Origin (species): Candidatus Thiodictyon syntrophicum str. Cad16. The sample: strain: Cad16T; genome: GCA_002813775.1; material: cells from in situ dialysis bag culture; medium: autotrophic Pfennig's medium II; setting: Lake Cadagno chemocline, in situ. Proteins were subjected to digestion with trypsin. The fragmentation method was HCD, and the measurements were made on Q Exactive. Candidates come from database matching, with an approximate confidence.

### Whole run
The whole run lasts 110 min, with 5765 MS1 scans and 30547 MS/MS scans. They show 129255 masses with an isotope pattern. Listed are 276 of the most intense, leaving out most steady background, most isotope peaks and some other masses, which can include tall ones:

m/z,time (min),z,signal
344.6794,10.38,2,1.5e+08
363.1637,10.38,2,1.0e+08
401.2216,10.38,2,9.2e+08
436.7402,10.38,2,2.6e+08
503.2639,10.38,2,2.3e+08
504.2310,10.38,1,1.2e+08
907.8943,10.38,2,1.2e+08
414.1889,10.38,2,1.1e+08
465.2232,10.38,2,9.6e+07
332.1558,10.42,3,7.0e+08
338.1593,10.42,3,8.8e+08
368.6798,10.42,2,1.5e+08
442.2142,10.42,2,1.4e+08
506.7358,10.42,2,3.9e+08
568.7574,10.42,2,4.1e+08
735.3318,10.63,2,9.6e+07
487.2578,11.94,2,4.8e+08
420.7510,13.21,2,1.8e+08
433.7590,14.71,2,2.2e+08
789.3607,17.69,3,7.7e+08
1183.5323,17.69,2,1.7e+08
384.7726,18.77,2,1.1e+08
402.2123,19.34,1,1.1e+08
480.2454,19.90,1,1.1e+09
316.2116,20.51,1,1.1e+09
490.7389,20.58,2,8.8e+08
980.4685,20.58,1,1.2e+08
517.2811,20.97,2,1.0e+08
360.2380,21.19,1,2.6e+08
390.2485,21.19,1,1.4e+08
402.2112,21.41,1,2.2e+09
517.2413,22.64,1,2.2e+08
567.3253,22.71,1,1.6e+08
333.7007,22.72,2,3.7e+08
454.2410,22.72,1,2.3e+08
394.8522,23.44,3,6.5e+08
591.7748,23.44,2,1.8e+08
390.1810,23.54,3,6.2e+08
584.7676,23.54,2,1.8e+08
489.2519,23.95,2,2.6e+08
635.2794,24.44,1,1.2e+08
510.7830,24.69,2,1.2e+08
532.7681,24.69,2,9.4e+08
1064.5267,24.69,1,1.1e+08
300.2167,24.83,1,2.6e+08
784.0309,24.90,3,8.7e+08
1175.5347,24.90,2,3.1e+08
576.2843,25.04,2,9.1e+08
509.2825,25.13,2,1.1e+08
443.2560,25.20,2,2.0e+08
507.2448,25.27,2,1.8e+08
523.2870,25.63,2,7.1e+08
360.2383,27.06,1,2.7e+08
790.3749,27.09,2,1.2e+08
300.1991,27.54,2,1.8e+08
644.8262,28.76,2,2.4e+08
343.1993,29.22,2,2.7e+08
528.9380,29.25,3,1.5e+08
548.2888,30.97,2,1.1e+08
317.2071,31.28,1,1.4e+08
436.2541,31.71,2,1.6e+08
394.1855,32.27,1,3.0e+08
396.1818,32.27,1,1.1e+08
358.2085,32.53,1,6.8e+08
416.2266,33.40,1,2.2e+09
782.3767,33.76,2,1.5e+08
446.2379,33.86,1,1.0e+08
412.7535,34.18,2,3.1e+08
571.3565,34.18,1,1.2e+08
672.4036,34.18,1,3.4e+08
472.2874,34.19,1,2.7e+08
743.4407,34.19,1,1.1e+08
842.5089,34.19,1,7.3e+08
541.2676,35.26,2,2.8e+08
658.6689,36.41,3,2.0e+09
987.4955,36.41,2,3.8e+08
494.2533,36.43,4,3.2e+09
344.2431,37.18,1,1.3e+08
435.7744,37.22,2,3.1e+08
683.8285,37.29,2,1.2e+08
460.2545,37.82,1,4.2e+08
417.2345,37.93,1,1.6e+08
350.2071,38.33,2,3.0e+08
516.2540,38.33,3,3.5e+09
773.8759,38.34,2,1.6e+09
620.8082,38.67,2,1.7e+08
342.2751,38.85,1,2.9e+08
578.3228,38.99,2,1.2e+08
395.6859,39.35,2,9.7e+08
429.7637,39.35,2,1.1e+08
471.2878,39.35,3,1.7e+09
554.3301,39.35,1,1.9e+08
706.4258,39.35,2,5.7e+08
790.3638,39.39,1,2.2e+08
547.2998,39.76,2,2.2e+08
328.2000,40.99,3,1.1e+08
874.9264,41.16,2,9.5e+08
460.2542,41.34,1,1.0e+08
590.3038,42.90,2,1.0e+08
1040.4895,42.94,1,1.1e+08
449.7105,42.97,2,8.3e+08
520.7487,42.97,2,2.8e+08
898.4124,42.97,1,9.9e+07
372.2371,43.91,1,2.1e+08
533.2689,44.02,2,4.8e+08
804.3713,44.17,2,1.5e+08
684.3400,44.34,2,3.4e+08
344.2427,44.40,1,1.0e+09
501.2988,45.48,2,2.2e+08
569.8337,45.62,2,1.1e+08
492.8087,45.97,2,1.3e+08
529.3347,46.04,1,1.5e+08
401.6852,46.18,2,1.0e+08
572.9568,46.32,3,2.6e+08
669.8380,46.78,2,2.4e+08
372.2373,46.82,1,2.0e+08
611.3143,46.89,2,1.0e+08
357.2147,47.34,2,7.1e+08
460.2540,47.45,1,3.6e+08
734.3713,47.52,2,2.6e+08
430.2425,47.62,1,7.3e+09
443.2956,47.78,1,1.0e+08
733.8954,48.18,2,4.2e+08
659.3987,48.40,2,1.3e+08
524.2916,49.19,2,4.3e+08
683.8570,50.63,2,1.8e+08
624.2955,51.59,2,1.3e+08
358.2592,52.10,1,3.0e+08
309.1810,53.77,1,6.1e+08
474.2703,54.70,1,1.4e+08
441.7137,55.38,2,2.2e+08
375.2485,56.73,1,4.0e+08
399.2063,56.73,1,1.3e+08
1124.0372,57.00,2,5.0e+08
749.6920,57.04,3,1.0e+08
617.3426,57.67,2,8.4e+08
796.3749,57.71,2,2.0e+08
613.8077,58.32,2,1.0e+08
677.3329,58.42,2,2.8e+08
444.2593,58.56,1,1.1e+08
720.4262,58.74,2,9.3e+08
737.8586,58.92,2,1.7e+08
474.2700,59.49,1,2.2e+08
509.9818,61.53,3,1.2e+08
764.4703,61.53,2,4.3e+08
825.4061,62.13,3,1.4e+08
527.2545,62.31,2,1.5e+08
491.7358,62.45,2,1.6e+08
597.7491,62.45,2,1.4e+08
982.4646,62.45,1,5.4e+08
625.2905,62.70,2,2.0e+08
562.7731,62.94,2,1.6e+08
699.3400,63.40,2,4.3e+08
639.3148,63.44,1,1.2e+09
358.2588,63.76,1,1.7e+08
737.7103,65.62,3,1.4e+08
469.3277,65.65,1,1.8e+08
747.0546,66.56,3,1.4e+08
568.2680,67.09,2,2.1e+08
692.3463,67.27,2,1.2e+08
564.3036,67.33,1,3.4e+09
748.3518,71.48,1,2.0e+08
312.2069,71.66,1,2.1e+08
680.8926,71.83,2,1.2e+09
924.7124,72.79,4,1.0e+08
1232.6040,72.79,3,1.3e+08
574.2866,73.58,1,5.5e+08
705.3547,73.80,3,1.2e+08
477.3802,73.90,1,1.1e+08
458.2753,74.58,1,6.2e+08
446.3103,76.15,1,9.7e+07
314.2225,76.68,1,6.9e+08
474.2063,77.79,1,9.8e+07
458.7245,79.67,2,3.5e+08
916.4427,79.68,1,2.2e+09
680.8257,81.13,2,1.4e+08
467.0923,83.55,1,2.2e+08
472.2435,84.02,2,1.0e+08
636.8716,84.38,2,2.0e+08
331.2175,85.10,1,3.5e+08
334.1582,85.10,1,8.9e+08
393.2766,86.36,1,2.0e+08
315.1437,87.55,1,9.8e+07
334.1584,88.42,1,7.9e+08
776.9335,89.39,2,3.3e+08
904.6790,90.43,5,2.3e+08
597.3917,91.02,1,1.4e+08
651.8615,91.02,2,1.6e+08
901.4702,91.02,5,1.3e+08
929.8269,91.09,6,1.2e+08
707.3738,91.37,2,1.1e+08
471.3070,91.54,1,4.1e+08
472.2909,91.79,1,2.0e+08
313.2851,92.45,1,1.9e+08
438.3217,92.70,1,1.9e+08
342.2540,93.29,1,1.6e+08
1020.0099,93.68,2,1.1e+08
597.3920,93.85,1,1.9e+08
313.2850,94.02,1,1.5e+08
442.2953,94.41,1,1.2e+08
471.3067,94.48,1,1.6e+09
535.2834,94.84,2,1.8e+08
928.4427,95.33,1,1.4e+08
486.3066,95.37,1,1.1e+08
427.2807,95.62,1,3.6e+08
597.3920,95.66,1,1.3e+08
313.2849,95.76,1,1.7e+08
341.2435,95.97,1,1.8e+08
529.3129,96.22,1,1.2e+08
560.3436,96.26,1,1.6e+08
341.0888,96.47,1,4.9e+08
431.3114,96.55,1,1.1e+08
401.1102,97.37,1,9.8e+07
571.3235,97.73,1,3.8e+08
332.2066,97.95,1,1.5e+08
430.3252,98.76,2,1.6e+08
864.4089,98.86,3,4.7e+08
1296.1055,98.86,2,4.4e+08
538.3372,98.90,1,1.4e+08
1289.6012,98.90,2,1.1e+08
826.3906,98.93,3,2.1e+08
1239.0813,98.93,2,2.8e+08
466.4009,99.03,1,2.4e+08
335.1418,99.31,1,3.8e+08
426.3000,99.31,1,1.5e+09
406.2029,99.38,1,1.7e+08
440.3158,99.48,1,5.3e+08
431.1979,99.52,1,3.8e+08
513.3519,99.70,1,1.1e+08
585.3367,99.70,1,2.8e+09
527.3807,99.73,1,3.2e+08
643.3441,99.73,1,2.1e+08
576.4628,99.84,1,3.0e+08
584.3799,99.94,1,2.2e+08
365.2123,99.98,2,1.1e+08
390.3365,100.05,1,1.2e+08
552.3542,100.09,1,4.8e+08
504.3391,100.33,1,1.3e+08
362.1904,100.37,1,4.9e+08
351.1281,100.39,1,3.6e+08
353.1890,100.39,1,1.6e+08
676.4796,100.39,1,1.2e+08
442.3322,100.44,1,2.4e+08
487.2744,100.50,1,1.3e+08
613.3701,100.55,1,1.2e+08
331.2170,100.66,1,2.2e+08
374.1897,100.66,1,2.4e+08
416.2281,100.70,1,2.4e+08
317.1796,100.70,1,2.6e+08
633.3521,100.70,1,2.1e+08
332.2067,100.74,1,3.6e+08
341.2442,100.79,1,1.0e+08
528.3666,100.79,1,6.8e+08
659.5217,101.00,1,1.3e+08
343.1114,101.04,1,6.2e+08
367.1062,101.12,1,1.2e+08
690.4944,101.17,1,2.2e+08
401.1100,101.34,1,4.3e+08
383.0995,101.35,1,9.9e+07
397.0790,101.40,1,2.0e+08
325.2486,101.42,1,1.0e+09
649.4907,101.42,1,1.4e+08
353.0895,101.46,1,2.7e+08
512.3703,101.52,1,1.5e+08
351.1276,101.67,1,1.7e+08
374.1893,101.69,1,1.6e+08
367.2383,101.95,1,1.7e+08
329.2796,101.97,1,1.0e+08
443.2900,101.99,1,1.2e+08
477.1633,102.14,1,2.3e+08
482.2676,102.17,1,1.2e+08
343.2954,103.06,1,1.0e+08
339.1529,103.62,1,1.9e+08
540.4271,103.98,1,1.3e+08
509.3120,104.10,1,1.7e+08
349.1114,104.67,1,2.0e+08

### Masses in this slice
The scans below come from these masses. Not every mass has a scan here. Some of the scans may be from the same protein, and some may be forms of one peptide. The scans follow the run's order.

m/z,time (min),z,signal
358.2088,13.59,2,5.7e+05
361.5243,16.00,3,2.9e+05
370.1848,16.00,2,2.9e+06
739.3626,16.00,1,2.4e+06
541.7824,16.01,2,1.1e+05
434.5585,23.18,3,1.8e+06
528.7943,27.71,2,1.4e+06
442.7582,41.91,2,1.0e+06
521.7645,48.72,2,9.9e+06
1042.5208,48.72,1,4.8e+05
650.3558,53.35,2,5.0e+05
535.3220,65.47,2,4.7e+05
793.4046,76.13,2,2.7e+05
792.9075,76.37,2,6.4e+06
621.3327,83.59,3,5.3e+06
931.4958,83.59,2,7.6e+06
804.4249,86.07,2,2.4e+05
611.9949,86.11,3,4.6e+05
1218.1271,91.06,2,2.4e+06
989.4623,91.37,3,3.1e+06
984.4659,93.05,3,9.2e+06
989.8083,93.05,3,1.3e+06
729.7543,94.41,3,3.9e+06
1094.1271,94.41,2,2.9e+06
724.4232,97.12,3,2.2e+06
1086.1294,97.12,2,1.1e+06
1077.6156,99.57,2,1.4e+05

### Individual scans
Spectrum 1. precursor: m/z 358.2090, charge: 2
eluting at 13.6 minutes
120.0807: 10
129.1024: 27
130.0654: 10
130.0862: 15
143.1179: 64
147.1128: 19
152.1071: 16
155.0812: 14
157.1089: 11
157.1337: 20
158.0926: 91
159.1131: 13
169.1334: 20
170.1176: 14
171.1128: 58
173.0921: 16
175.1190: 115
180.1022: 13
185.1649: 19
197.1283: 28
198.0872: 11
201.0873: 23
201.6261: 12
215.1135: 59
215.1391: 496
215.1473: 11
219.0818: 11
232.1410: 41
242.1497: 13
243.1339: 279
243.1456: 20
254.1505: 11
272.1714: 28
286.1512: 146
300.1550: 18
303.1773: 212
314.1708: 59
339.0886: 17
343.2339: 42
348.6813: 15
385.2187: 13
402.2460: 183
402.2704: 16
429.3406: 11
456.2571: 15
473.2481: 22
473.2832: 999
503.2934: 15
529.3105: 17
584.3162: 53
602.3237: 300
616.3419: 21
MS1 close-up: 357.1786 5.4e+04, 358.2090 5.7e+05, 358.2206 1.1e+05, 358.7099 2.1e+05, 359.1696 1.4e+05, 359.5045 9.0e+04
Fragment matches:
175.1190 → y1
232.1410 → y2
303.1773 → y3
402.2460 → y4
201.6261 → y4 2+
473.2832 → y5
602.3237 → y6
243.1339 → b2
314.1708 → b3
157.1089 → y1-H2O
158.0926 → y1-NH3
215.1135 → y2-NH3
286.1512 → y3-NH3
385.2187 → y4-NH3
456.2571 → y5-NH3
584.3162 → y6-H2O
215.1391 → a2
143.1179 → internal AV-CO
171.1128 → internal AV
173.0921 → internal EA-CO
201.0873 → internal EA
242.1497 → internal AVA
300.1550 → internal EAV
Candidates, best first:
1. LEAVAGR (almost certain, 99%)
Source protein: S-methyl-5'-thioadenosine phosphorylase (mtnP, A0A2K8UA80, Candidatus Thiodictyon)

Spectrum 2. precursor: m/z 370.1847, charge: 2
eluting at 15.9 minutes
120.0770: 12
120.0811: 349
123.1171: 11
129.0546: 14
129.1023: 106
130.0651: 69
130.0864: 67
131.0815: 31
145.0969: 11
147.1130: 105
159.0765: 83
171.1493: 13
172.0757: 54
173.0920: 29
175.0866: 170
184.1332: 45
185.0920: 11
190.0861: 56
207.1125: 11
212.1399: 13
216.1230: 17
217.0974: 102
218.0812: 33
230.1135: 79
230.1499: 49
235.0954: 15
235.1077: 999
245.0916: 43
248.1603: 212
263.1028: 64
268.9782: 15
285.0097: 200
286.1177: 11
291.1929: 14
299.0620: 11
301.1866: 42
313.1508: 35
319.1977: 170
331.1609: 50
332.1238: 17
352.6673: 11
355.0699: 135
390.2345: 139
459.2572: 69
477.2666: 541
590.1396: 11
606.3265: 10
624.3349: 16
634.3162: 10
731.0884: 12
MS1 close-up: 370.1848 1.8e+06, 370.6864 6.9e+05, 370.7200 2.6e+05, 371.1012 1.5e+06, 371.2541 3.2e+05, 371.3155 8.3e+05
Fragment matches:
147.1130 → y1
248.1603 → y2
319.1977 → y3
390.2345 → y4
477.2666 → y5
624.3349 → y6
263.1028 → b2
129.1023 → y1-H2O
130.0864 → y1-NH3
230.1499 → y2-H2O
301.1866 → y3-H2O
459.2572 → y5-H2O
606.3265 → y6-H2O
245.0916 → b2-H2O
332.1238 → b3-H2O
235.1077 → a2
131.0815 → internal SA-CO
145.0969 → internal AT-CO
159.0765 → internal SA
173.0920 → internal AT
230.1135 → internal SAA
331.1609 → internal SAAT
120.0811 → imm F
Candidates, best first:
1. DFSAATK (almost certain, 99%)
Source protein: Phosphate-binding protein PstS (THSYN_30830, A0A2K8UII5, Candidatus Thiodictyon)

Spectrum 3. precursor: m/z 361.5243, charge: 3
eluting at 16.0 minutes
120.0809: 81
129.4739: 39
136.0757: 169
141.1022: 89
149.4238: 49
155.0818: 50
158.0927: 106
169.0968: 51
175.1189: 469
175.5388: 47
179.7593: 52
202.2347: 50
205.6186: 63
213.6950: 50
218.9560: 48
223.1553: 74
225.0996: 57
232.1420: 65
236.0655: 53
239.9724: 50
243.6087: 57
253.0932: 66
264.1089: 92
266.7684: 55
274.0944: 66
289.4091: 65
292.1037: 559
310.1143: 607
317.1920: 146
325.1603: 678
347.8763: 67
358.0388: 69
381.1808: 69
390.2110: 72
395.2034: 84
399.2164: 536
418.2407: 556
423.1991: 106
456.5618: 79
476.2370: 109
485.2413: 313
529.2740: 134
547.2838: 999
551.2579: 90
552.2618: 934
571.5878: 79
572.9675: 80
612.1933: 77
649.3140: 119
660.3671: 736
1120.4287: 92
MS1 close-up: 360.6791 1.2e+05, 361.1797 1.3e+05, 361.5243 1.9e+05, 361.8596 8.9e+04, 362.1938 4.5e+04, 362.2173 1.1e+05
Fragment matches:
175.1189 → y1
317.1920 → y3
418.2407 → y4
547.2838 → y5
660.3671 → y6
399.2164 → y7 2+
485.2413 → y9 2+
423.1991 → b4
158.0927 → y1-NH3
529.2740 → y5-H2O
390.2110 → y7-H2O 2+
476.2370 → y9-H2O 2+
395.2034 → a4
225.0996 → internal DH-CO
253.0932 → internal DH
310.1143 → internal GDH
Candidates, best first:
1. LGDHLETAAR (almost certain, 99%)
Source protein: S-methyl-5'-thioadenosine phosphorylase (mtnP, A0A2K8UA80, Candidatus Thiodictyon)

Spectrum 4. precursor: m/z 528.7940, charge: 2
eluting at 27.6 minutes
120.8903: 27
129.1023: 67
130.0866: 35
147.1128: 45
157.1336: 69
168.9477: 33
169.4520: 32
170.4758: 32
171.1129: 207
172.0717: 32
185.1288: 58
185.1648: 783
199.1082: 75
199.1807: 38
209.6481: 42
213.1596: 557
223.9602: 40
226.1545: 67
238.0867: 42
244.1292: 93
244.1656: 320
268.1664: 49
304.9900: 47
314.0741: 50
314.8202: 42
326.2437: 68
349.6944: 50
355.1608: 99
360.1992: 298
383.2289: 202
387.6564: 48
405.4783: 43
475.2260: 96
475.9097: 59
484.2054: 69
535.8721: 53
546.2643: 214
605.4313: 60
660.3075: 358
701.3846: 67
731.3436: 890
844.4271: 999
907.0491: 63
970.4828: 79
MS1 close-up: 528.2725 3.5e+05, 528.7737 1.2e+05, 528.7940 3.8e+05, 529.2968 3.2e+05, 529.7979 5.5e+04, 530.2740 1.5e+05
Fragment matches:
360.1992 → y3
475.2260 → y4
546.2643 → y5
660.3075 → y6
731.3436 → y7
844.4271 → y8
213.1596 → b2
326.2437 → b3
185.1648 → a2
157.1336 → internal LA-CO
185.1288 → internal LA
Candidates, best first:
1. VLLANADNAR (almost certain, 99%)
Source protein: S-methyl-5'-thioadenosine phosphorylase (mtnP, A0A2K8UA80, Candidatus Thiodictyon)

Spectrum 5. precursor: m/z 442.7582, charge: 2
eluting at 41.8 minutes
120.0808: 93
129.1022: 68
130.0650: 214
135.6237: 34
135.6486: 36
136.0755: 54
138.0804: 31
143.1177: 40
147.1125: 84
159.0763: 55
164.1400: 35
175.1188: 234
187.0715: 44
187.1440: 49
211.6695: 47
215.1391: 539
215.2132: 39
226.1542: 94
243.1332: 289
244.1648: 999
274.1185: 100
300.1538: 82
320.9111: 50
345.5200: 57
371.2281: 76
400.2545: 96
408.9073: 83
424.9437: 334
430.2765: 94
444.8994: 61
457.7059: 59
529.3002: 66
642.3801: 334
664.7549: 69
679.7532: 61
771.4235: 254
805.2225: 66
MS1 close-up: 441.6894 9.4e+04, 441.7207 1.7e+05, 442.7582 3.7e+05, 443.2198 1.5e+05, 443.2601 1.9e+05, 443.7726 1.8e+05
Fragment matches:
147.1125 → y1
244.1648 → y2
400.2545 → y4
529.3002 → y5
642.3801 → y6
771.4235 → y7
243.1332 → b2
129.1022 → y1-H2O
226.1542 → y2-H2O
215.1391 → a2
159.0763 → internal EG-CO
187.0715 → internal EG
300.1538 → internal LEG
Candidates, best first:
1. LELEGVPK (almost certain, 99%)
Source protein: Uncharacterized protein (THSYN_00065, A0A2K8U273, Candidatus Thiodictyon)

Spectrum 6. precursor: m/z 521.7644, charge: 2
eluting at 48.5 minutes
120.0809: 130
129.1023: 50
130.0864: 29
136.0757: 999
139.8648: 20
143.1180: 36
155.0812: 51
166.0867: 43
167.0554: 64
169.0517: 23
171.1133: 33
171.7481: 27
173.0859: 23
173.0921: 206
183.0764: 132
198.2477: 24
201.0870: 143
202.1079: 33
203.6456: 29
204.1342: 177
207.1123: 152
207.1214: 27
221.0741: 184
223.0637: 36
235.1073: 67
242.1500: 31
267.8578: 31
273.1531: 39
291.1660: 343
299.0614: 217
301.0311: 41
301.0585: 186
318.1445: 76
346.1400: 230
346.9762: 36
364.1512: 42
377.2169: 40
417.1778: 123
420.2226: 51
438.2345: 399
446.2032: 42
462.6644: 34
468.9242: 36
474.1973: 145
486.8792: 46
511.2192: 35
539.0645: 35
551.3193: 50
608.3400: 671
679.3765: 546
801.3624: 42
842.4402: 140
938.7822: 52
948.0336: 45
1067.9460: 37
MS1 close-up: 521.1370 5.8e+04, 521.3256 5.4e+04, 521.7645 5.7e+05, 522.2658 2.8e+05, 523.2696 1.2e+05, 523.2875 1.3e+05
Fragment matches:
204.1342 → y2
291.1660 → y3
438.2345 → y4
551.3193 → y5
608.3400 → y6
679.3765 → y7
842.4402 → y8
201.0870 → b2
364.1512 → b3
129.1023 → y1-H2O
130.0864 → y1-NH3
273.1531 → y3-H2O
420.2226 → y4-H2O
183.0764 → b2-H2O
346.1400 → b3-H2O
417.1778 → b4-H2O
474.1973 → b5-H2O
173.0921 → a2
143.1180 → internal GI-CO
171.1133 → internal GI
207.1123 → internal AY-CO
235.1073 → internal AY
242.1500 → internal AGI
120.0809 → imm F
136.0757 → imm Y
Candidates, best first:
1. EAYAGIFSGK (almost certain, 99%)
Source protein: Phosphate-binding protein PstS (THSYN_30830, A0A2K8UII5, Candidatus Thiodictyon)

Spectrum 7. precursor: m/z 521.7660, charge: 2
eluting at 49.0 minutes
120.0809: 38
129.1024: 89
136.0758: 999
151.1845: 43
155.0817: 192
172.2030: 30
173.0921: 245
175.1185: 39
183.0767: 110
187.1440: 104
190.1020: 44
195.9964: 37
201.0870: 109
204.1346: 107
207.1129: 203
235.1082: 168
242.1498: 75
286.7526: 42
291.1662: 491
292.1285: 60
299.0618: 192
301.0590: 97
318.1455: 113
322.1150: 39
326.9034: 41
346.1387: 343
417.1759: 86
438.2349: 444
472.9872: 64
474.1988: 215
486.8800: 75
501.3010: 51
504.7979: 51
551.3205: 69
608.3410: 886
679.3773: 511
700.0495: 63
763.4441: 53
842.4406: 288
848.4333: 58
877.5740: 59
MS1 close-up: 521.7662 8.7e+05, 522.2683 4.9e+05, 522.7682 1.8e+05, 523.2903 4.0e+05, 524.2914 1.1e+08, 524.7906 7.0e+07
The same precursor as scan 6. Recurring here: scan 6's b2, y2, y3, y4, y5, y6, y7 and y8.
Fragment matches:
204.1346 → y2
291.1662 → y3
438.2349 → y4
551.3205 → y5
608.3410 → y6
679.3773 → y7
842.4406 → y8
201.0870 → b2
129.1024 → y1-H2O
183.0767 → b2-H2O
346.1387 → b3-H2O
417.1759 → b4-H2O
474.1988 → b5-H2O
173.0921 → a2
207.1129 → internal AY-CO
235.1082 → internal AY
242.1498 → internal AGI
292.1285 → internal YAG
120.0809 → imm F
136.0758 → imm Y
Candidates, best first:
1. EAYAGIFSGK (almost certain, 99%)
Source protein: Phosphate-binding protein PstS (THSYN_30830, A0A2K8UII5, Candidatus Thiodictyon)

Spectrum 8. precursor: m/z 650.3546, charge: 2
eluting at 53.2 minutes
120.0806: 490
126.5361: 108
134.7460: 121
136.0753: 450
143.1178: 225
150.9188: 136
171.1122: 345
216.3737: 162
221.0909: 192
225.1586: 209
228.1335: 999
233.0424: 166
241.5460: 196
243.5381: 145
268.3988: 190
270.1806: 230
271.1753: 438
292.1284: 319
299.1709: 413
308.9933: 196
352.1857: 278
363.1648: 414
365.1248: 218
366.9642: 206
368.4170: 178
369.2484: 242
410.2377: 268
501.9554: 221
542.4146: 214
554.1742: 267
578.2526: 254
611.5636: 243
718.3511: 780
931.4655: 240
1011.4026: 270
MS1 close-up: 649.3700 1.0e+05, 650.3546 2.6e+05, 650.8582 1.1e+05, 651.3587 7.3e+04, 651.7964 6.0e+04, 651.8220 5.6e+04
Fragment matches:
718.3511 → y6
931.4655 → y8
171.1122 → b2
270.1806 → b3
369.2484 → b4
143.1178 → a2
410.2377 → internal VVNP
136.0753 → imm Y
Candidates, best first:
1. GLVVVNPPYGER (about even, 50%)
Source protein: Ribosomal RNA large subunit methyltransferase K/L (rlmL, A0A2K8U769, Candidatus Thiodictyon), if the peptide is right

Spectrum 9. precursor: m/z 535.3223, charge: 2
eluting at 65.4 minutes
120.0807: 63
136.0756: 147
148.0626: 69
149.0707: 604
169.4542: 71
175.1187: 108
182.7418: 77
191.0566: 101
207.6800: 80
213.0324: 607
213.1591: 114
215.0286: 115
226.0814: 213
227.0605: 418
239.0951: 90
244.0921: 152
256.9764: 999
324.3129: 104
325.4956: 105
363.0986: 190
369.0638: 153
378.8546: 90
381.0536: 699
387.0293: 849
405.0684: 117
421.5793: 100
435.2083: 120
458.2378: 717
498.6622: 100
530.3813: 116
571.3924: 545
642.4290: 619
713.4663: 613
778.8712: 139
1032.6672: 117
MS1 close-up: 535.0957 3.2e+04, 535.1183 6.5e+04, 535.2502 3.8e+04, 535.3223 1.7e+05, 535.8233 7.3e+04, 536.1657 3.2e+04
Fragment matches:
175.1187 → y1
571.3924 → y5
642.4290 → y6
713.4663 → y7
244.0921 → b2
226.0814 → b2-H2O
Candidates, best first:
1. ENLAAGILLR (highly likely, 95%)
Source protein: Ribosomal RNA large subunit methyltransferase K/L (rlmL, A0A2K8U769, Candidatus Thiodictyon)

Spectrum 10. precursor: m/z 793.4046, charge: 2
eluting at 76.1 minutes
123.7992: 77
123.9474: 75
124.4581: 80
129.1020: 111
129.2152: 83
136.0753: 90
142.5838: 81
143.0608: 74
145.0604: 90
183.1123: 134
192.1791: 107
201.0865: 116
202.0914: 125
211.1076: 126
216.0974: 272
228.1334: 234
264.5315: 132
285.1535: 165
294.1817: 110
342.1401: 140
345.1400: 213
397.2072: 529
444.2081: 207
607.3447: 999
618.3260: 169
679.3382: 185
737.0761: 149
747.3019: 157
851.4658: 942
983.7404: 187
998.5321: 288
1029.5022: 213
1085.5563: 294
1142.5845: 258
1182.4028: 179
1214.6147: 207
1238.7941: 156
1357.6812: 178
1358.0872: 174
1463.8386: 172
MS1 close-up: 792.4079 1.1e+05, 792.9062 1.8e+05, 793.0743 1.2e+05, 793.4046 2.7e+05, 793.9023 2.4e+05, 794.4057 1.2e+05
Fragment matches:
397.2072 → y3
607.3447 → y5
851.4658 → y7
998.5321 → y8
1085.5563 → y9
1357.6812 → y13
679.3382 → y13 2+
228.1334 → b2
285.1535 → b3
129.1020 → y1-H2O
211.1076 → b2-NH3
145.0604 → internal GS
216.0974 → internal SGA
618.3260 → internal PFPIY
136.0753 → imm Y
Candidates, best first:
1. LNGSGASFPFPIYSK at M+1 (highly likely, 90%)
Source protein: Phosphate-binding protein PstS (THSYN_30830, A0A2K8UII5, Candidatus Thiodictyon)

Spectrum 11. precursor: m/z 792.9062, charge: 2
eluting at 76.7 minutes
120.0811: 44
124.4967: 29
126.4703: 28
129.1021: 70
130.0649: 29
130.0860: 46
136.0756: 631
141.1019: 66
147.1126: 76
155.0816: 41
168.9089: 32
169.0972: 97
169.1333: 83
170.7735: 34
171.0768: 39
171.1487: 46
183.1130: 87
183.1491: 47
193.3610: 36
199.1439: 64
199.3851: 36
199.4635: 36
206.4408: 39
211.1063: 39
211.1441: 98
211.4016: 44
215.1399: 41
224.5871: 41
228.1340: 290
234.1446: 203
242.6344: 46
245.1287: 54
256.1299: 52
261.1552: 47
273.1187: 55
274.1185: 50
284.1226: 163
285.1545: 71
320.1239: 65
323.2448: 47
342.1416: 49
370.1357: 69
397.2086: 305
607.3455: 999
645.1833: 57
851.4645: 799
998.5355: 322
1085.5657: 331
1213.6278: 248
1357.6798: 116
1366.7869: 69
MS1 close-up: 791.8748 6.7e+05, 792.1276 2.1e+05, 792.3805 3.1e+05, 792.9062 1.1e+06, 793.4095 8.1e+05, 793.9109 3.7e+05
Fragment matches:
147.1126 → y1
234.1446 → y2
397.2086 → y3
607.3455 → y5
851.4645 → y7
998.5355 → y8
1085.5657 → y9
1213.6278 → y11
1357.6798 → y13
228.1340 → b2
285.1545 → b3
129.1021 → y1-H2O
130.0860 → y1-NH3
211.1063 → b2-NH3
183.1491 → internal PI-CO
211.1441 → internal PI
245.1287 → internal FP
273.1187 → internal GSGA
120.0811 → imm F
136.0756 → imm Y
Candidates, best first:
1. LNGSGASFPFPIYSK (almost certain, 99%)
Source protein: Phosphate-binding protein PstS (THSYN_30830, A0A2K8UII5, Candidatus Thiodictyon)

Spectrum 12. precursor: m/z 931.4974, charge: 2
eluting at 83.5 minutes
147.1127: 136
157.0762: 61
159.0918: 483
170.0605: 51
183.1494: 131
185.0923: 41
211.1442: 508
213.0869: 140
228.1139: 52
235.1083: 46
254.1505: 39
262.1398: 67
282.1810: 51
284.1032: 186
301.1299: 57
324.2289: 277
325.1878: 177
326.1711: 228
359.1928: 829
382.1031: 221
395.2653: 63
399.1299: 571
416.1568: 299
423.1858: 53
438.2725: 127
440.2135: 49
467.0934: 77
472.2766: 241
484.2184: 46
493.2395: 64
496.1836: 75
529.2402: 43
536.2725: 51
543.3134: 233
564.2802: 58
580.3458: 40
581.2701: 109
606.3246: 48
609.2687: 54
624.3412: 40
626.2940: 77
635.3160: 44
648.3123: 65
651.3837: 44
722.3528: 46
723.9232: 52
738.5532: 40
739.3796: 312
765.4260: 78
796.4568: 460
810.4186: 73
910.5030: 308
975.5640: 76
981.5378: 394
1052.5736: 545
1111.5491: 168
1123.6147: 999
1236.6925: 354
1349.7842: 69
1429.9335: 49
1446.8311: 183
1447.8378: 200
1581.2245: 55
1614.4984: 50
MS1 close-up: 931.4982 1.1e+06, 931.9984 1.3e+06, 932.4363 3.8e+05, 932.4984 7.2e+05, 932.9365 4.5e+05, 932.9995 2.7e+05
Fragment matches:
147.1127 → y1
262.1398 → y2
359.1928 → y3
472.2766 → y4
543.3134 → y5
796.4568 → y8
910.5030 → y9
981.5378 → y10
1052.5736 → y11
1123.6147 → y12
1236.6925 → y13
1349.7842 → y14
1446.8311 → y15
723.9232 → y15 2+
301.1299 → b2
416.1568 → b3
626.2940 → b5
739.3796 → b6
810.4186 → b7
284.1032 → b2-NH3
399.1299 → b3-NH3
496.1836 → b4-NH3
609.2687 → b5-NH3
722.3528 → b6-NH3
183.1494 → internal PL-CO
185.0923 → internal DP-CO
211.1442 → internal PL
213.0869 → internal DP
254.1505 → internal PGV
282.1810 → internal ALP
324.2289 → internal PLI
325.1878 → internal PGVA
326.1711 → internal DPL
395.2653 → internal PLIA
438.2725 → internal PGVAL
440.2135 → internal NDPL
159.0918 → imm W
1447.8378 → y15 isotope
Candidates, best first:
1. WNDPLIAAANPGVALPDK (almost certain, 99%)
Source protein: Phosphate-binding protein PstS (THSYN_30830, A0A2K8UII5, Candidatus Thiodictyon)

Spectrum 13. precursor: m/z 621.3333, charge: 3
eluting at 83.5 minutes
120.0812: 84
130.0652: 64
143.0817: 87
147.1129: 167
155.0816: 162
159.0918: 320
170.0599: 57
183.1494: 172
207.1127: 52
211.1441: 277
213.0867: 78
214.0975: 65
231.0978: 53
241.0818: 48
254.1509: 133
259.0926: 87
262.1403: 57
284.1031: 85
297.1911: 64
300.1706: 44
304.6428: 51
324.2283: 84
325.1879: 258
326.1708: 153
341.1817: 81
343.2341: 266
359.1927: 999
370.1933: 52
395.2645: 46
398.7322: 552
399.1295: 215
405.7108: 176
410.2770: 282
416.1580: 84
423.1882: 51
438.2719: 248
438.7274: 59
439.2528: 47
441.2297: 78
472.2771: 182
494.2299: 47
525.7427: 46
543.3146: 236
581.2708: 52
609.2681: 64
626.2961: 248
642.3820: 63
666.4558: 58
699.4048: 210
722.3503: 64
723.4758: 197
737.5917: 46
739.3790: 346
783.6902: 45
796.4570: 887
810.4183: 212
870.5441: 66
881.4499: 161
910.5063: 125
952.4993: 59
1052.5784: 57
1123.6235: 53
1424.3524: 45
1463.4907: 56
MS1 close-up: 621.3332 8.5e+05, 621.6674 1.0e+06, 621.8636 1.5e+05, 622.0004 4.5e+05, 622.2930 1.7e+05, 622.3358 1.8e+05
The same neutral mass as scan 12, at another charge and at about the same time. Recurring here: that scan's y2, y3, y4, y5, y8, y9, y11 and y12.
Fragment matches:
147.1129 → y1
262.1403 → y2
359.1927 → y3
472.2771 → y4
543.3146 → y5
642.3820 → y6
699.4048 → y7
796.4570 → y8
398.7322 → y8 2+
910.5063 → y9
1052.5784 → y11
1123.6235 → y12
416.1580 → b3
626.2961 → b5
739.3790 → b6
810.4183 → b7
881.4499 → b8
952.4993 → b9
341.1817 → y3-H2O
284.1031 → b2-NH3
399.1295 → b3-NH3
609.2681 → b5-NH3
722.3503 → b6-NH3
143.0817 → internal AA
155.0816 → internal PG
183.1494 → internal PL-CO
211.1441 → internal PL
213.0867 → internal DP
254.1509 → internal PGV
324.2283 → internal PLI
325.1879 → internal PGVA
326.1708 → internal DPL
395.2645 → internal PLIA
438.2719 → internal PGVAL
439.2528 → internal DPLI
159.0918 → imm W
Candidates, best first:
1. WNDPLIAAANPGVALPDK (almost certain, 99%)
Source protein: Phosphate-binding protein PstS (THSYN_30830, A0A2K8UII5, Candidatus Thiodictyon)

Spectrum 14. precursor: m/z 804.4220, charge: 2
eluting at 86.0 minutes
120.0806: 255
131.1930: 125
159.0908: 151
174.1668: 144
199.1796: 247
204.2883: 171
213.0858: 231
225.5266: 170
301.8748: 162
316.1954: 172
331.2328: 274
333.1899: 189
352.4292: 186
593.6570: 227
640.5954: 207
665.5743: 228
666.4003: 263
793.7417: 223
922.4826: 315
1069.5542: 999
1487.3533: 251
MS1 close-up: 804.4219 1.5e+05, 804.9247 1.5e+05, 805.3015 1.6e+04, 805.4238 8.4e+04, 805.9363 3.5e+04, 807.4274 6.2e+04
Fragment matches:
331.2328 → y3
922.4826 → y8
1069.5542 → y9
120.0806 → imm F
Candidates, best first:
1. LGPDGVFYAEEVLAK (about even, 60%)
Source protein: Cytochrome c-type biogenesis protein CcmE (ccmE, A0A2K8UCY5, Candidatus Thiodictyon), if the peptide is right

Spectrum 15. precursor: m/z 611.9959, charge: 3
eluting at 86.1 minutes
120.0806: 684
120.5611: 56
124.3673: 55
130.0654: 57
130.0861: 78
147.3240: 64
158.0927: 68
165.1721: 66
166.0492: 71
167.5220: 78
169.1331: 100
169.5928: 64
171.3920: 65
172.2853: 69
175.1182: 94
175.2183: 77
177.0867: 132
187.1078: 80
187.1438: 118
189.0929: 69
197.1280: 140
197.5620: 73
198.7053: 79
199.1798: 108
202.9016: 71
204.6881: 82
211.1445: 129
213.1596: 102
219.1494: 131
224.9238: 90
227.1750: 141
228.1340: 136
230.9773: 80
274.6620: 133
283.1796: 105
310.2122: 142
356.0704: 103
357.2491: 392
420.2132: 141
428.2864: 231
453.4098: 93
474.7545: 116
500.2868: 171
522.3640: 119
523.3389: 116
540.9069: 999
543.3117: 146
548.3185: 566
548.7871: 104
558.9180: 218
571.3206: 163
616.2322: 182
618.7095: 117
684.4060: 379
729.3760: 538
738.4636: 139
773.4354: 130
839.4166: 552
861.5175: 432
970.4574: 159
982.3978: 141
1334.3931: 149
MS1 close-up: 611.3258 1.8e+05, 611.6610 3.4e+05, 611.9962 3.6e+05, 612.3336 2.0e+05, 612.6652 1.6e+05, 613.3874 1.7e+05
Fragment matches:
175.1182 → y1
839.4166 → y7
420.2132 → y7 2+
970.4574 → y8
228.1340 → b3
158.0927 → y1-NH3
Candidates, best first:
1. GGLDPVLLVMPADHMIR (more likely than not, 75%)
Source protein: mannose-1-phosphate guanylyltransferase (THSYN_07820, A0A2K8U5N5, Candidatus Thiodictyon), if the peptide is right

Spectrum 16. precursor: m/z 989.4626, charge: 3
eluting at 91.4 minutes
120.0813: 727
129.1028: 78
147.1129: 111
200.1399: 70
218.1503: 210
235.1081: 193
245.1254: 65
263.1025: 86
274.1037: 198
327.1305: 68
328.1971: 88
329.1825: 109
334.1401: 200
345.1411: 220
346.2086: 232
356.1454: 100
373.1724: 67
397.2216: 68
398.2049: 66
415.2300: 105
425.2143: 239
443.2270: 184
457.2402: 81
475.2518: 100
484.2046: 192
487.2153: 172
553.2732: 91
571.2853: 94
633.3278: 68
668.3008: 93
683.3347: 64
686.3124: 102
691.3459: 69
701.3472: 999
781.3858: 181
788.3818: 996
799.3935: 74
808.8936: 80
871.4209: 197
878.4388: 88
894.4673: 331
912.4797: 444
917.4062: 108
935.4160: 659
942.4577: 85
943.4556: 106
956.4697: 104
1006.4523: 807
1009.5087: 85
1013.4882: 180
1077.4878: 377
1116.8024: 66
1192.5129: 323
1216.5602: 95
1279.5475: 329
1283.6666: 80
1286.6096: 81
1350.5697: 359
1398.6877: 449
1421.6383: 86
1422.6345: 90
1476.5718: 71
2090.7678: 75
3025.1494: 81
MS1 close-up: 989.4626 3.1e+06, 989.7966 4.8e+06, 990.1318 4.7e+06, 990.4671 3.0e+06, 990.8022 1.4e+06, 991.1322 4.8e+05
Fragment matches:
147.1129 → y1
218.1503 → y2
346.2086 → y3
475.2518 → y4
701.3472 → y6
788.3818 → y7
935.4160 → y8
1006.4523 → y9
1077.4878 → y10
1192.5129 → y11
1279.5475 → y12
443.2270 → b6
571.2853 → b7
686.3124 → b8
799.3935 → b9
912.4797 → b10
1283.6666 → b14
1398.6877 → b15
129.1028 → y1-H2O
200.1399 → y2-H2O
328.1971 → y3-H2O
329.1825 → y3-NH3
457.2402 → y4-H2O
683.3347 → y6-H2O
871.4209 → y8-CH4SO
917.4062 → y8-H2O
942.4577 → y9-CH4SO
1013.4882 → y10-CH4SO
425.2143 → b6-H2O
553.2732 → b7-H2O
668.3008 → b8-H2O
781.3858 → b9-H2O
894.4673 → b10-H2O
415.2300 → a6
235.1081 → internal DF-CO
263.1025 → internal DF
274.1037 → internal ASD
334.1401 → internal DFA
345.1411 → internal AASD
356.1454 → internal PEE
373.1724 → internal GTVD
484.2046 → internal PEEQ
120.0813 → imm F
Candidates, best first:
1. GSGAGIQDLINGTVDFAASDAAM(+15.99)SPEEQAK (almost certain, 99%)
Source protein: Phosphate-binding protein PstS (THSYN_30830, A0A2K8UII5, Candidatus Thiodictyon)

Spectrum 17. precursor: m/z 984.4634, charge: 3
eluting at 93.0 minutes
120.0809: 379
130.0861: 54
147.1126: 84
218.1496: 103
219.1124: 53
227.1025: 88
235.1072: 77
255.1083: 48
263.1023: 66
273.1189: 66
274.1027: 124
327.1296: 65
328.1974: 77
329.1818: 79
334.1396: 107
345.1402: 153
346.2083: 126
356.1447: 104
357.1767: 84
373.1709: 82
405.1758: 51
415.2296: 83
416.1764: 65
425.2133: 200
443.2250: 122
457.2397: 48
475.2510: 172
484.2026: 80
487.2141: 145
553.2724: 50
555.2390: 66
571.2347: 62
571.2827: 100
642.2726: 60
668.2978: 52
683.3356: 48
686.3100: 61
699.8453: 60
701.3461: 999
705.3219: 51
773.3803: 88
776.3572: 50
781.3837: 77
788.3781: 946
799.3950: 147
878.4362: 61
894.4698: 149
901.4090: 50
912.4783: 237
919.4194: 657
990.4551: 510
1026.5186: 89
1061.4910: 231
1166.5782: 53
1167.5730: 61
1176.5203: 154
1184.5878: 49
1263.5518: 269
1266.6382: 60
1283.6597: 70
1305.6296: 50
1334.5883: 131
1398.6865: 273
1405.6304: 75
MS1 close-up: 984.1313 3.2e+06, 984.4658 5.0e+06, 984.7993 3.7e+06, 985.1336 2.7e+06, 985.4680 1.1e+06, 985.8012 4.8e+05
Fragment matches:
147.1126 → y1
218.1496 → y2
346.2083 → y3
475.2510 → y4
701.3461 → y6
788.3781 → y7
919.4194 → y8
990.4551 → y9
1061.4910 → y10
1176.5203 → y11
1263.5518 → y12
1334.5883 → y13
1405.6304 → y14
273.1189 → b4
443.2250 → b6
571.2827 → b7
686.3100 → b8
799.3950 → b9
912.4783 → b10
1026.5186 → b11
1184.5878 → b13
1283.6597 → b14
1398.6865 → b15
130.0861 → y1-NH3
328.1974 → y3-H2O
329.1818 → y3-NH3
457.2397 → y4-H2O
683.3356 → y6-H2O
901.4090 → y8-H2O
487.2141 → y9-NH3 2+
255.1083 → b4-H2O
425.2133 → b6-H2O
553.2724 → b7-H2O
668.2978 → b8-H2O
781.3837 → b9-H2O
894.4698 → b10-H2O
1166.5782 → b13-H2O
1167.5730 → b13-NH3
1266.6382 → b14-NH3
415.2296 → a6
219.1124 → internal FA
227.1025 → internal PE
235.1072 → internal DF-CO
263.1023 → internal DF
274.1027 → internal ASD
334.1396 → internal DFA
345.1402 → internal AASD
356.1447 → internal PEE
357.1767 → internal IQD
373.1709 → internal GTVD
405.1758 → internal DFAA
484.2026 → internal PEEQ
555.2390 → internal PEEQA
120.0809 → imm F
Candidates, best first:
1. GSGAGIQDLINGTVDFAASDAAMSPEEQAK at M+1 (almost certain, 99%)
Source protein: Phosphate-binding protein PstS (THSYN_30830, A0A2K8UII5, Candidatus Thiodictyon)

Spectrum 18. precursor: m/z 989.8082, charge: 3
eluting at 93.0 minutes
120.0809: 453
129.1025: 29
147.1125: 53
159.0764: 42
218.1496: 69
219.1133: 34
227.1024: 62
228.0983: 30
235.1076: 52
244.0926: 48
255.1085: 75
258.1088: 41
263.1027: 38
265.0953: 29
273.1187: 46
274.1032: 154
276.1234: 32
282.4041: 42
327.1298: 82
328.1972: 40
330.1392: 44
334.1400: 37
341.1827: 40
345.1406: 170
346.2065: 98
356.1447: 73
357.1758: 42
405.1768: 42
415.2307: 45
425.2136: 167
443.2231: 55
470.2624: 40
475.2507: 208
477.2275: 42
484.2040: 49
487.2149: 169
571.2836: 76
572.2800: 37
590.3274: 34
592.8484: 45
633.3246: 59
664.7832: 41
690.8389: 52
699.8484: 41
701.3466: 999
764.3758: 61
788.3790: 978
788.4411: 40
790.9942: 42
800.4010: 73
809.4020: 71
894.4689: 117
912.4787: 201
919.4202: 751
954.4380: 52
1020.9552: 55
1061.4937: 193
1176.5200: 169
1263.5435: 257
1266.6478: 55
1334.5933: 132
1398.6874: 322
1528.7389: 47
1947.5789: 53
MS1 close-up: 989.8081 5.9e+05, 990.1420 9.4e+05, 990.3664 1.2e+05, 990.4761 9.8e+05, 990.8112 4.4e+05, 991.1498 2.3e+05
Fragment matches:
147.1125 → y1
218.1496 → y2
346.2065 → y3
475.2507 → y4
701.3466 → y6
788.3790 → y7
273.1187 → b4
330.1392 → b5
443.2231 → b6
571.2836 → b7
912.4787 → b10
1398.6874 → b15
129.1025 → y1-H2O
328.1972 → y3-H2O
255.1085 → b4-H2O
425.2136 → b6-H2O
894.4689 → b10-H2O
1528.7389 → b16-NH3
415.2307 → a6
159.0764 → internal GT
219.1133 → internal FA
227.1024 → internal PE
235.1076 → internal DF-CO
244.0926 → internal QD
258.1088 → internal EQ
263.1027 → internal DF
274.1032 → internal ASD
334.1400 → internal DFA
345.1406 → internal AASD
356.1447 → internal PEE
357.1758 → internal IQD
405.1768 → internal DFAA
470.2624 → internal IQDL
484.2040 → internal PEEQ
120.0809 → imm F
Candidates, best first:
1. GSGAGIQDLINGTVDFAASDAAM(+15.99)SPEEQAK at M+1 (highly likely, 85%)
Source protein: Phosphate-binding protein PstS (THSYN_30830, A0A2K8UII5, Candidatus Thiodictyon)

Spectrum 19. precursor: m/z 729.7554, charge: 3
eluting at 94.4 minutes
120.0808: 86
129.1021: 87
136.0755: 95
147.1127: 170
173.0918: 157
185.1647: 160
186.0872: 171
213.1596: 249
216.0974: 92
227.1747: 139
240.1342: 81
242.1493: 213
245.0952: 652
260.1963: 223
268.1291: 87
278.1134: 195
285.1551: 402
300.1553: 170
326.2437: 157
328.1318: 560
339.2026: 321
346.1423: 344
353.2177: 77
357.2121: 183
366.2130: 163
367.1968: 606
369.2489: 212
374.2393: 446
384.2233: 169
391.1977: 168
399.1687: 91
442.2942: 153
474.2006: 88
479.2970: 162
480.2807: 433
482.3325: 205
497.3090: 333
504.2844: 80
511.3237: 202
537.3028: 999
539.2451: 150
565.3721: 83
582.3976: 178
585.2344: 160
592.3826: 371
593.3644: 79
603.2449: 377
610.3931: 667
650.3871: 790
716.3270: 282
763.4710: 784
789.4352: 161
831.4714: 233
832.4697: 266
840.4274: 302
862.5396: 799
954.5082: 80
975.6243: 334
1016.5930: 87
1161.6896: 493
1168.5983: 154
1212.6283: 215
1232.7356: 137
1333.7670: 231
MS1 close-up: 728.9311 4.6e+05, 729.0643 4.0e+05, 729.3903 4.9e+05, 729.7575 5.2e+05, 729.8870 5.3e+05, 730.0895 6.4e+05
Fragment matches:
147.1127 → y1
260.1963 → y2
374.2393 → y3
537.3028 → y4
650.3871 → y5
763.4710 → y6
862.5396 → y7
975.6243 → y8
1161.6896 → y10
1232.7356 → y11
1333.7670 → y12
789.4352 → y14 2+
186.0872 → b2
285.1551 → b3
384.2233 → b4
497.3090 → b5
610.3931 → b6
1212.6283 → b12
129.1021 → y1-H2O
357.2121 → y3-NH3
268.1291 → b3-NH3
366.2130 → b4-H2O
367.1968 → b4-NH3
479.2970 → b5-H2O
480.2807 → b5-NH3
592.3826 → b6-H2O
593.3644 → b6-NH3
582.3976 → a6
173.0918 → internal TA
185.1647 → internal VL-CO
213.1596 → internal VL
227.1747 → internal LL
245.0952 → internal PM(+15.99)
278.1134 → internal YN
300.1553 → internal GEI
326.2437 → internal VLL
328.1318 → internal PM(+15.99)T-H2O
346.1423 → internal PM(+15.99)T
369.2489 → internal GVVL
391.1977 → internal IYN
474.2006 → internal PM(+15.99)TAG
504.2844 → internal LIYN
603.2449 → internal PM(+15.99)TAGE
136.0755 → imm Y
Candidates, best first:
1. QGVVLLPM(+15.99)TAGEIVLIYNLK (almost certain, 99%)
Source protein: Phosphate-binding protein PstS (THSYN_30830, A0A2K8UII5, Candidatus Thiodictyon)

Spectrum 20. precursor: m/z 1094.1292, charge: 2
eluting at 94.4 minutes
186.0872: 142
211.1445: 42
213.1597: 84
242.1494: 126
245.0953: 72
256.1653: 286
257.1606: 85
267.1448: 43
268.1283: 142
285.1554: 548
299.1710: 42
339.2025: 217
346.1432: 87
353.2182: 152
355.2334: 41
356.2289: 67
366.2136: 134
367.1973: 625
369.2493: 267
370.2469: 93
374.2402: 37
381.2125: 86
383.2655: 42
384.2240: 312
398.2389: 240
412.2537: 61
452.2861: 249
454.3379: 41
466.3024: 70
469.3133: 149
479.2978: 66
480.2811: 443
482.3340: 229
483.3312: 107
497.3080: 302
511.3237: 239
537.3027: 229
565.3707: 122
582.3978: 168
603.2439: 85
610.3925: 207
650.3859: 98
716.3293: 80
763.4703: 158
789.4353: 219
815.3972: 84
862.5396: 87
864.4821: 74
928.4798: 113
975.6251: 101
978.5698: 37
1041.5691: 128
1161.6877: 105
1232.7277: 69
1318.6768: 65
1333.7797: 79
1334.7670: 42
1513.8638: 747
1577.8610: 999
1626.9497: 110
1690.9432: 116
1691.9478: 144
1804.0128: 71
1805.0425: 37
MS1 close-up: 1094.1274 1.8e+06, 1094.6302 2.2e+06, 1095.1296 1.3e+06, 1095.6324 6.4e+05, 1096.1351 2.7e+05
Same neutral mass as scan 19, at another charge and at about the same time. Recurring here: scan 19's y5, y6, y7, y8, y10, y11, y12 and y14 2+.
Fragment matches:
374.2402 → y3
537.3027 → y4
650.3859 → y5
763.4703 → y6
862.5396 → y7
975.6251 → y8
1161.6877 → y10
1232.7277 → y11
1333.7797 → y12
1577.8610 → y14
789.4353 → y14 2+
1690.9432 → y15
1804.0128 → y16
186.0872 → b2
285.1554 → b3
384.2240 → b4
497.3080 → b5
610.3925 → b6
356.2289 → y3-H2O
1513.8638 → y14-CH4SO
1626.9497 → y15-CH4SO
267.1448 → b3-H2O
268.1283 → b3-NH3
366.2136 → b4-H2O
367.1973 → b4-NH3
479.2978 → b5-H2O
480.2811 → b5-NH3
257.1606 → a3
469.3133 → a5
582.3978 → a6
211.1445 → internal LP
213.1597 → internal VL
245.0953 → internal PM(+15.99)
256.1653 → internal GVV
346.1432 → internal PM(+15.99)T
369.2493 → internal GVVL
603.2439 → internal PM(+15.99)TAGE
1691.9478 → y15 isotope
Candidates, best first:
1. QGVVLLPM(+15.99)TAGEIVLIYNLK (almost certain, 99%)
Source protein: Phosphate-binding protein PstS (THSYN_30830, A0A2K8UII5, Candidatus Thiodictyon)

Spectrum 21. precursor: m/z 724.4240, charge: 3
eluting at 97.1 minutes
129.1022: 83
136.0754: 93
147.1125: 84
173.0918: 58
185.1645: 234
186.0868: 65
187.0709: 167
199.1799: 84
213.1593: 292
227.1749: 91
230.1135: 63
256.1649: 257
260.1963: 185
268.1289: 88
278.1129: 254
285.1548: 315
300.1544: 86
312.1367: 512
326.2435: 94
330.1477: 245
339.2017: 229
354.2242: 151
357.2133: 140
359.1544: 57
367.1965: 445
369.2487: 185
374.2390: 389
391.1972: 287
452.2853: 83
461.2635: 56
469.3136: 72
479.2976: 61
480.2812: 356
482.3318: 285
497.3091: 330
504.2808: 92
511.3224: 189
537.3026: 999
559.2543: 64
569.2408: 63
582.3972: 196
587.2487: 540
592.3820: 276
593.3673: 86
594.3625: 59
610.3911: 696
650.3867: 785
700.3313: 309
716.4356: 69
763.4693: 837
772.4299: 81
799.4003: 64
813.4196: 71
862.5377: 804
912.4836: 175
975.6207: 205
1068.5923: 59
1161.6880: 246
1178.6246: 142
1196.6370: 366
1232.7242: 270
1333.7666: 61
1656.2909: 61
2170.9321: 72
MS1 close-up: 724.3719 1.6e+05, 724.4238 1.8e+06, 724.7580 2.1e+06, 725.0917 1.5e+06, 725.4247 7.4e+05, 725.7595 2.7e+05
Relative to scan 20, the neutral mass is about 15.99 Da lighter. Shared peaks include that scan's y4, y5, y6, y7, y8, y10, y11 and y12.
Fragment matches:
147.1125 → y1
260.1963 → y2
374.2390 → y3
537.3026 → y4
650.3867 → y5
763.4693 → y6
862.5377 → y7
975.6207 → y8
1161.6880 → y10
1232.7242 → y11
1333.7666 → y12
186.0868 → b2
285.1548 → b3
497.3091 → b5
610.3911 → b6
1196.6370 → b12
129.1022 → y1-H2O
357.2133 → y3-NH3
772.4299 → y14-H2O 2+
268.1289 → b3-NH3
367.1965 → b4-NH3
479.2976 → b5-H2O
480.2812 → b5-NH3
592.3820 → b6-H2O
593.3673 → b6-NH3
1178.6246 → b12-H2O
469.3136 → a5
582.3972 → a6
173.0918 → internal TA
185.1645 → internal VL-CO
187.0709 → internal GE
199.1799 → internal LL-CO
213.1593 → internal VL
227.1749 → internal LL
230.1135 → internal TAG
256.1649 → internal GVV
278.1129 → internal YN
300.1544 → internal GEI
312.1367 → internal PMT-H2O
326.2435 → internal VLL
330.1477 → internal PMT
359.1544 → internal TAGE
369.2487 → internal GVVL
391.1972 → internal IYN
504.2808 → internal LIYN
587.2487 → internal PMTAGE
136.0754 → imm Y
Candidates, best first:
1. QGVVLLPMTAGEIVLIYNLK (almost certain, 99%)
Source protein: Phosphate-binding protein PstS (THSYN_30830, A0A2K8UII5, Candidatus Thiodictyon)

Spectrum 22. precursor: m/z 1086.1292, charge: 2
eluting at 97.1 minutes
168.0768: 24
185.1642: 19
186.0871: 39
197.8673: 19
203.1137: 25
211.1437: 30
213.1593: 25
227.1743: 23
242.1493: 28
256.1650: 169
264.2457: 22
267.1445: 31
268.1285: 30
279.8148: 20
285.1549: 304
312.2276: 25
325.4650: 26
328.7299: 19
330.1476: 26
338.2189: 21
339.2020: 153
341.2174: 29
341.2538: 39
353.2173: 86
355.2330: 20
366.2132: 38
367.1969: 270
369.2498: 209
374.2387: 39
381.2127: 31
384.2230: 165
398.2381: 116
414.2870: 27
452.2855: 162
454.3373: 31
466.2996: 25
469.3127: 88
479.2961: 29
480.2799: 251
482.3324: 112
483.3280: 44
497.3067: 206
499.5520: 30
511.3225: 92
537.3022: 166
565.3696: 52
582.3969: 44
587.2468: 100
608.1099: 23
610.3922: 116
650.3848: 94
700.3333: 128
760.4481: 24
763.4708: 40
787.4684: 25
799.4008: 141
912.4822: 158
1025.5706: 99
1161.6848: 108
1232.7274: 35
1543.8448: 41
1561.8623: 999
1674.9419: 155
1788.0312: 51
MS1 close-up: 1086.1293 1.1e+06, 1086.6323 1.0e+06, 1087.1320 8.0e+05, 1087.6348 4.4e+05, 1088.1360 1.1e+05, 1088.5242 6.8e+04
The same neutral mass as scan 21, in a different charge state and at about the same time. The peaks in common include that scan's b5, b6, y3, y4, y5, y6, y10 and y11.
Fragment matches:
374.2387 → y3
537.3022 → y4
650.3848 → y5
763.4708 → y6
1161.6848 → y10
1232.7274 → y11
1561.8623 → y14
1674.9419 → y15
1788.0312 → y16
186.0871 → b2
285.1549 → b3
384.2230 → b4
497.3067 → b5
610.3922 → b6
1543.8448 → y14-H2O
168.0768 → b2-H2O
267.1445 → b3-H2O
268.1285 → b3-NH3
366.2132 → b4-H2O
367.1969 → b4-NH3
479.2961 → b5-H2O
480.2799 → b5-NH3
469.3127 → a5
582.3969 → a6
185.1642 → internal VL-CO
211.1437 → internal LP
213.1593 → internal VL
227.1743 → internal LL
256.1650 → internal GVV
312.2276 → internal VVL
330.1476 → internal PMT
369.2498 → internal GVVL
587.2468 → internal PMTAGE
Candidates, best first:
1. QGVVLLPMTAGEIVLIYNLK (almost certain, 99%)
Source protein: Phosphate-binding protein PstS (THSYN_30830, A0A2K8UII5, Candidatus Thiodictyon)

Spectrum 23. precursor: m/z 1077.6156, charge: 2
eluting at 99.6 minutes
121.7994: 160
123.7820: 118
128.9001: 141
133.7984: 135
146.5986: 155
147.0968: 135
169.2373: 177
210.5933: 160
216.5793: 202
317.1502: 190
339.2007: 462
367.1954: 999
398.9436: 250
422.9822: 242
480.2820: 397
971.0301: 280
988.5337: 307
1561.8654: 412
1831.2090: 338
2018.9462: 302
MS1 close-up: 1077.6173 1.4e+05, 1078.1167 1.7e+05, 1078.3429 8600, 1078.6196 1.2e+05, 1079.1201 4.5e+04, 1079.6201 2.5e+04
Relative to scan 22, the neutral mass is about 17.03 Da lighter. Recurring here: scan 22's y14. Shifted by that mass: scan 22's b4 to 367.1954, b5 to 480.2820.
Fragment matches:
1561.8654 → y14
367.1954 → b4
480.2820 → b5
339.2007 → a4
Candidates, best first:
1. (-17.03)-QGVVLLPMTAGEIVLIYNLK (about even, 60%)
Source protein: Phosphate-binding protein PstS (THSYN_30830, A0A2K8UII5, Candidatus Thiodictyon), if the peptide is right

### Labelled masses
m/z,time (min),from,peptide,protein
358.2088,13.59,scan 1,LEAVAGR,mtnP
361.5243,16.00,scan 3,LGDHLETAAR,mtnP
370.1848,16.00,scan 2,DFSAATK,Phosphate-binding protein PstS (A0A2K8UII5)
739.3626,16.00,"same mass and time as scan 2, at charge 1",DFSAATK,Phosphate-binding protein PstS (A0A2K8UII5)
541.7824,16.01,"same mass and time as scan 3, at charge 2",LGDHLETAAR,mtnP
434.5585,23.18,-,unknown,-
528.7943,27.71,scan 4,VLLANADNAR,mtnP
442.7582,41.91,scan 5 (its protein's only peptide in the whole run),LELEGVPK,Uncharacterized protein (A0A2K8U273) (rests on one peptide)
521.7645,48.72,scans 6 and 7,EAYAGIFSGK,Phosphate-binding protein PstS (A0A2K8UII5)
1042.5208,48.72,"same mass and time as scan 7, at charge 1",EAYAGIFSGK,Phosphate-binding protein PstS (A0A2K8UII5)
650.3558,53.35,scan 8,GLVVVNPPYGER (only a guess),"rlmL, if the peptide is right"
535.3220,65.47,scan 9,ENLAAGILLR,rlmL
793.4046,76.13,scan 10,LNGSGASFPFPIYSK at M+1,Phosphate-binding protein PstS (A0A2K8UII5)
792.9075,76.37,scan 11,LNGSGASFPFPIYSK,Phosphate-binding protein PstS (A0A2K8UII5)
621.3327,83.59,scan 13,WNDPLIAAANPGVALPDK,Phosphate-binding protein PstS (A0A2K8UII5)
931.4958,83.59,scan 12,WNDPLIAAANPGVALPDK,Phosphate-binding protein PstS (A0A2K8UII5)
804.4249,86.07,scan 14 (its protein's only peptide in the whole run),LGPDGVFYAEEVLAK (uncertain),"ccmE, if the peptide is right (rests on one peptide)"
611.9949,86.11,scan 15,GGLDPVLLVMPADHMIR (uncertain),"mannose-1-phosphate guanylyltransferase (A0A2K8U5N5), if the peptide is right"
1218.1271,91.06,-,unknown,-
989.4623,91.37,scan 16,GSGAGIQDLINGTVDFAASDAAM(+15.99)SPEEQAK,Phosphate-binding protein PstS (A0A2K8UII5)
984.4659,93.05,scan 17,GSGAGIQDLINGTVDFAASDAAMSPEEQAK at M+1,Phosphate-binding protein PstS (A0A2K8UII5)
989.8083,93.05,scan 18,GSGAGIQDLINGTVDFAASDAAM(+15.99)SPEEQAK at M+1,Phosphate-binding protein PstS (A0A2K8UII5)
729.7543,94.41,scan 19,QGVVLLPM(+15.99)TAGEIVLIYNLK,Phosphate-binding protein PstS (A0A2K8UII5)
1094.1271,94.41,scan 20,QGVVLLPM(+15.99)TAGEIVLIYNLK,Phosphate-binding protein PstS (A0A2K8UII5)
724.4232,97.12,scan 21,QGVVLLPMTAGEIVLIYNLK,Phosphate-binding protein PstS (A0A2K8UII5)
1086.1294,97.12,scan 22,QGVVLLPMTAGEIVLIYNLK,Phosphate-binding protein PstS (A0A2K8UII5)
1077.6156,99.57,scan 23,(-17.03)-QGVVLLPMTAGEIVLIYNLK (uncertain),"Phosphate-binding protein PstS (A0A2K8UII5), if the peptide is right"

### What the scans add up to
- Scans 1, 3 and 4: 3 peptides of S-methyl-5'-thioadenosine phosphorylase (mtnP, A0A2K8UA80, Candidatus Thiodictyon). These scans cover residues 141-150, 232-241 and 285-291 of its 297 residues.
- Scans 2, 6, 7, 10, 11, 12, 13, 16, 17, 18, 19, 20, 21 and 22: 6 peptides of Phosphate-binding protein PstS (THSYN_30830, A0A2K8UII5, Candidatus Thiodictyon). These scans cover residues 31-45, 49-55, 65-94, 97-116, 126-135 and 139-156 of its 352 residues. Scan 23 may belong here too.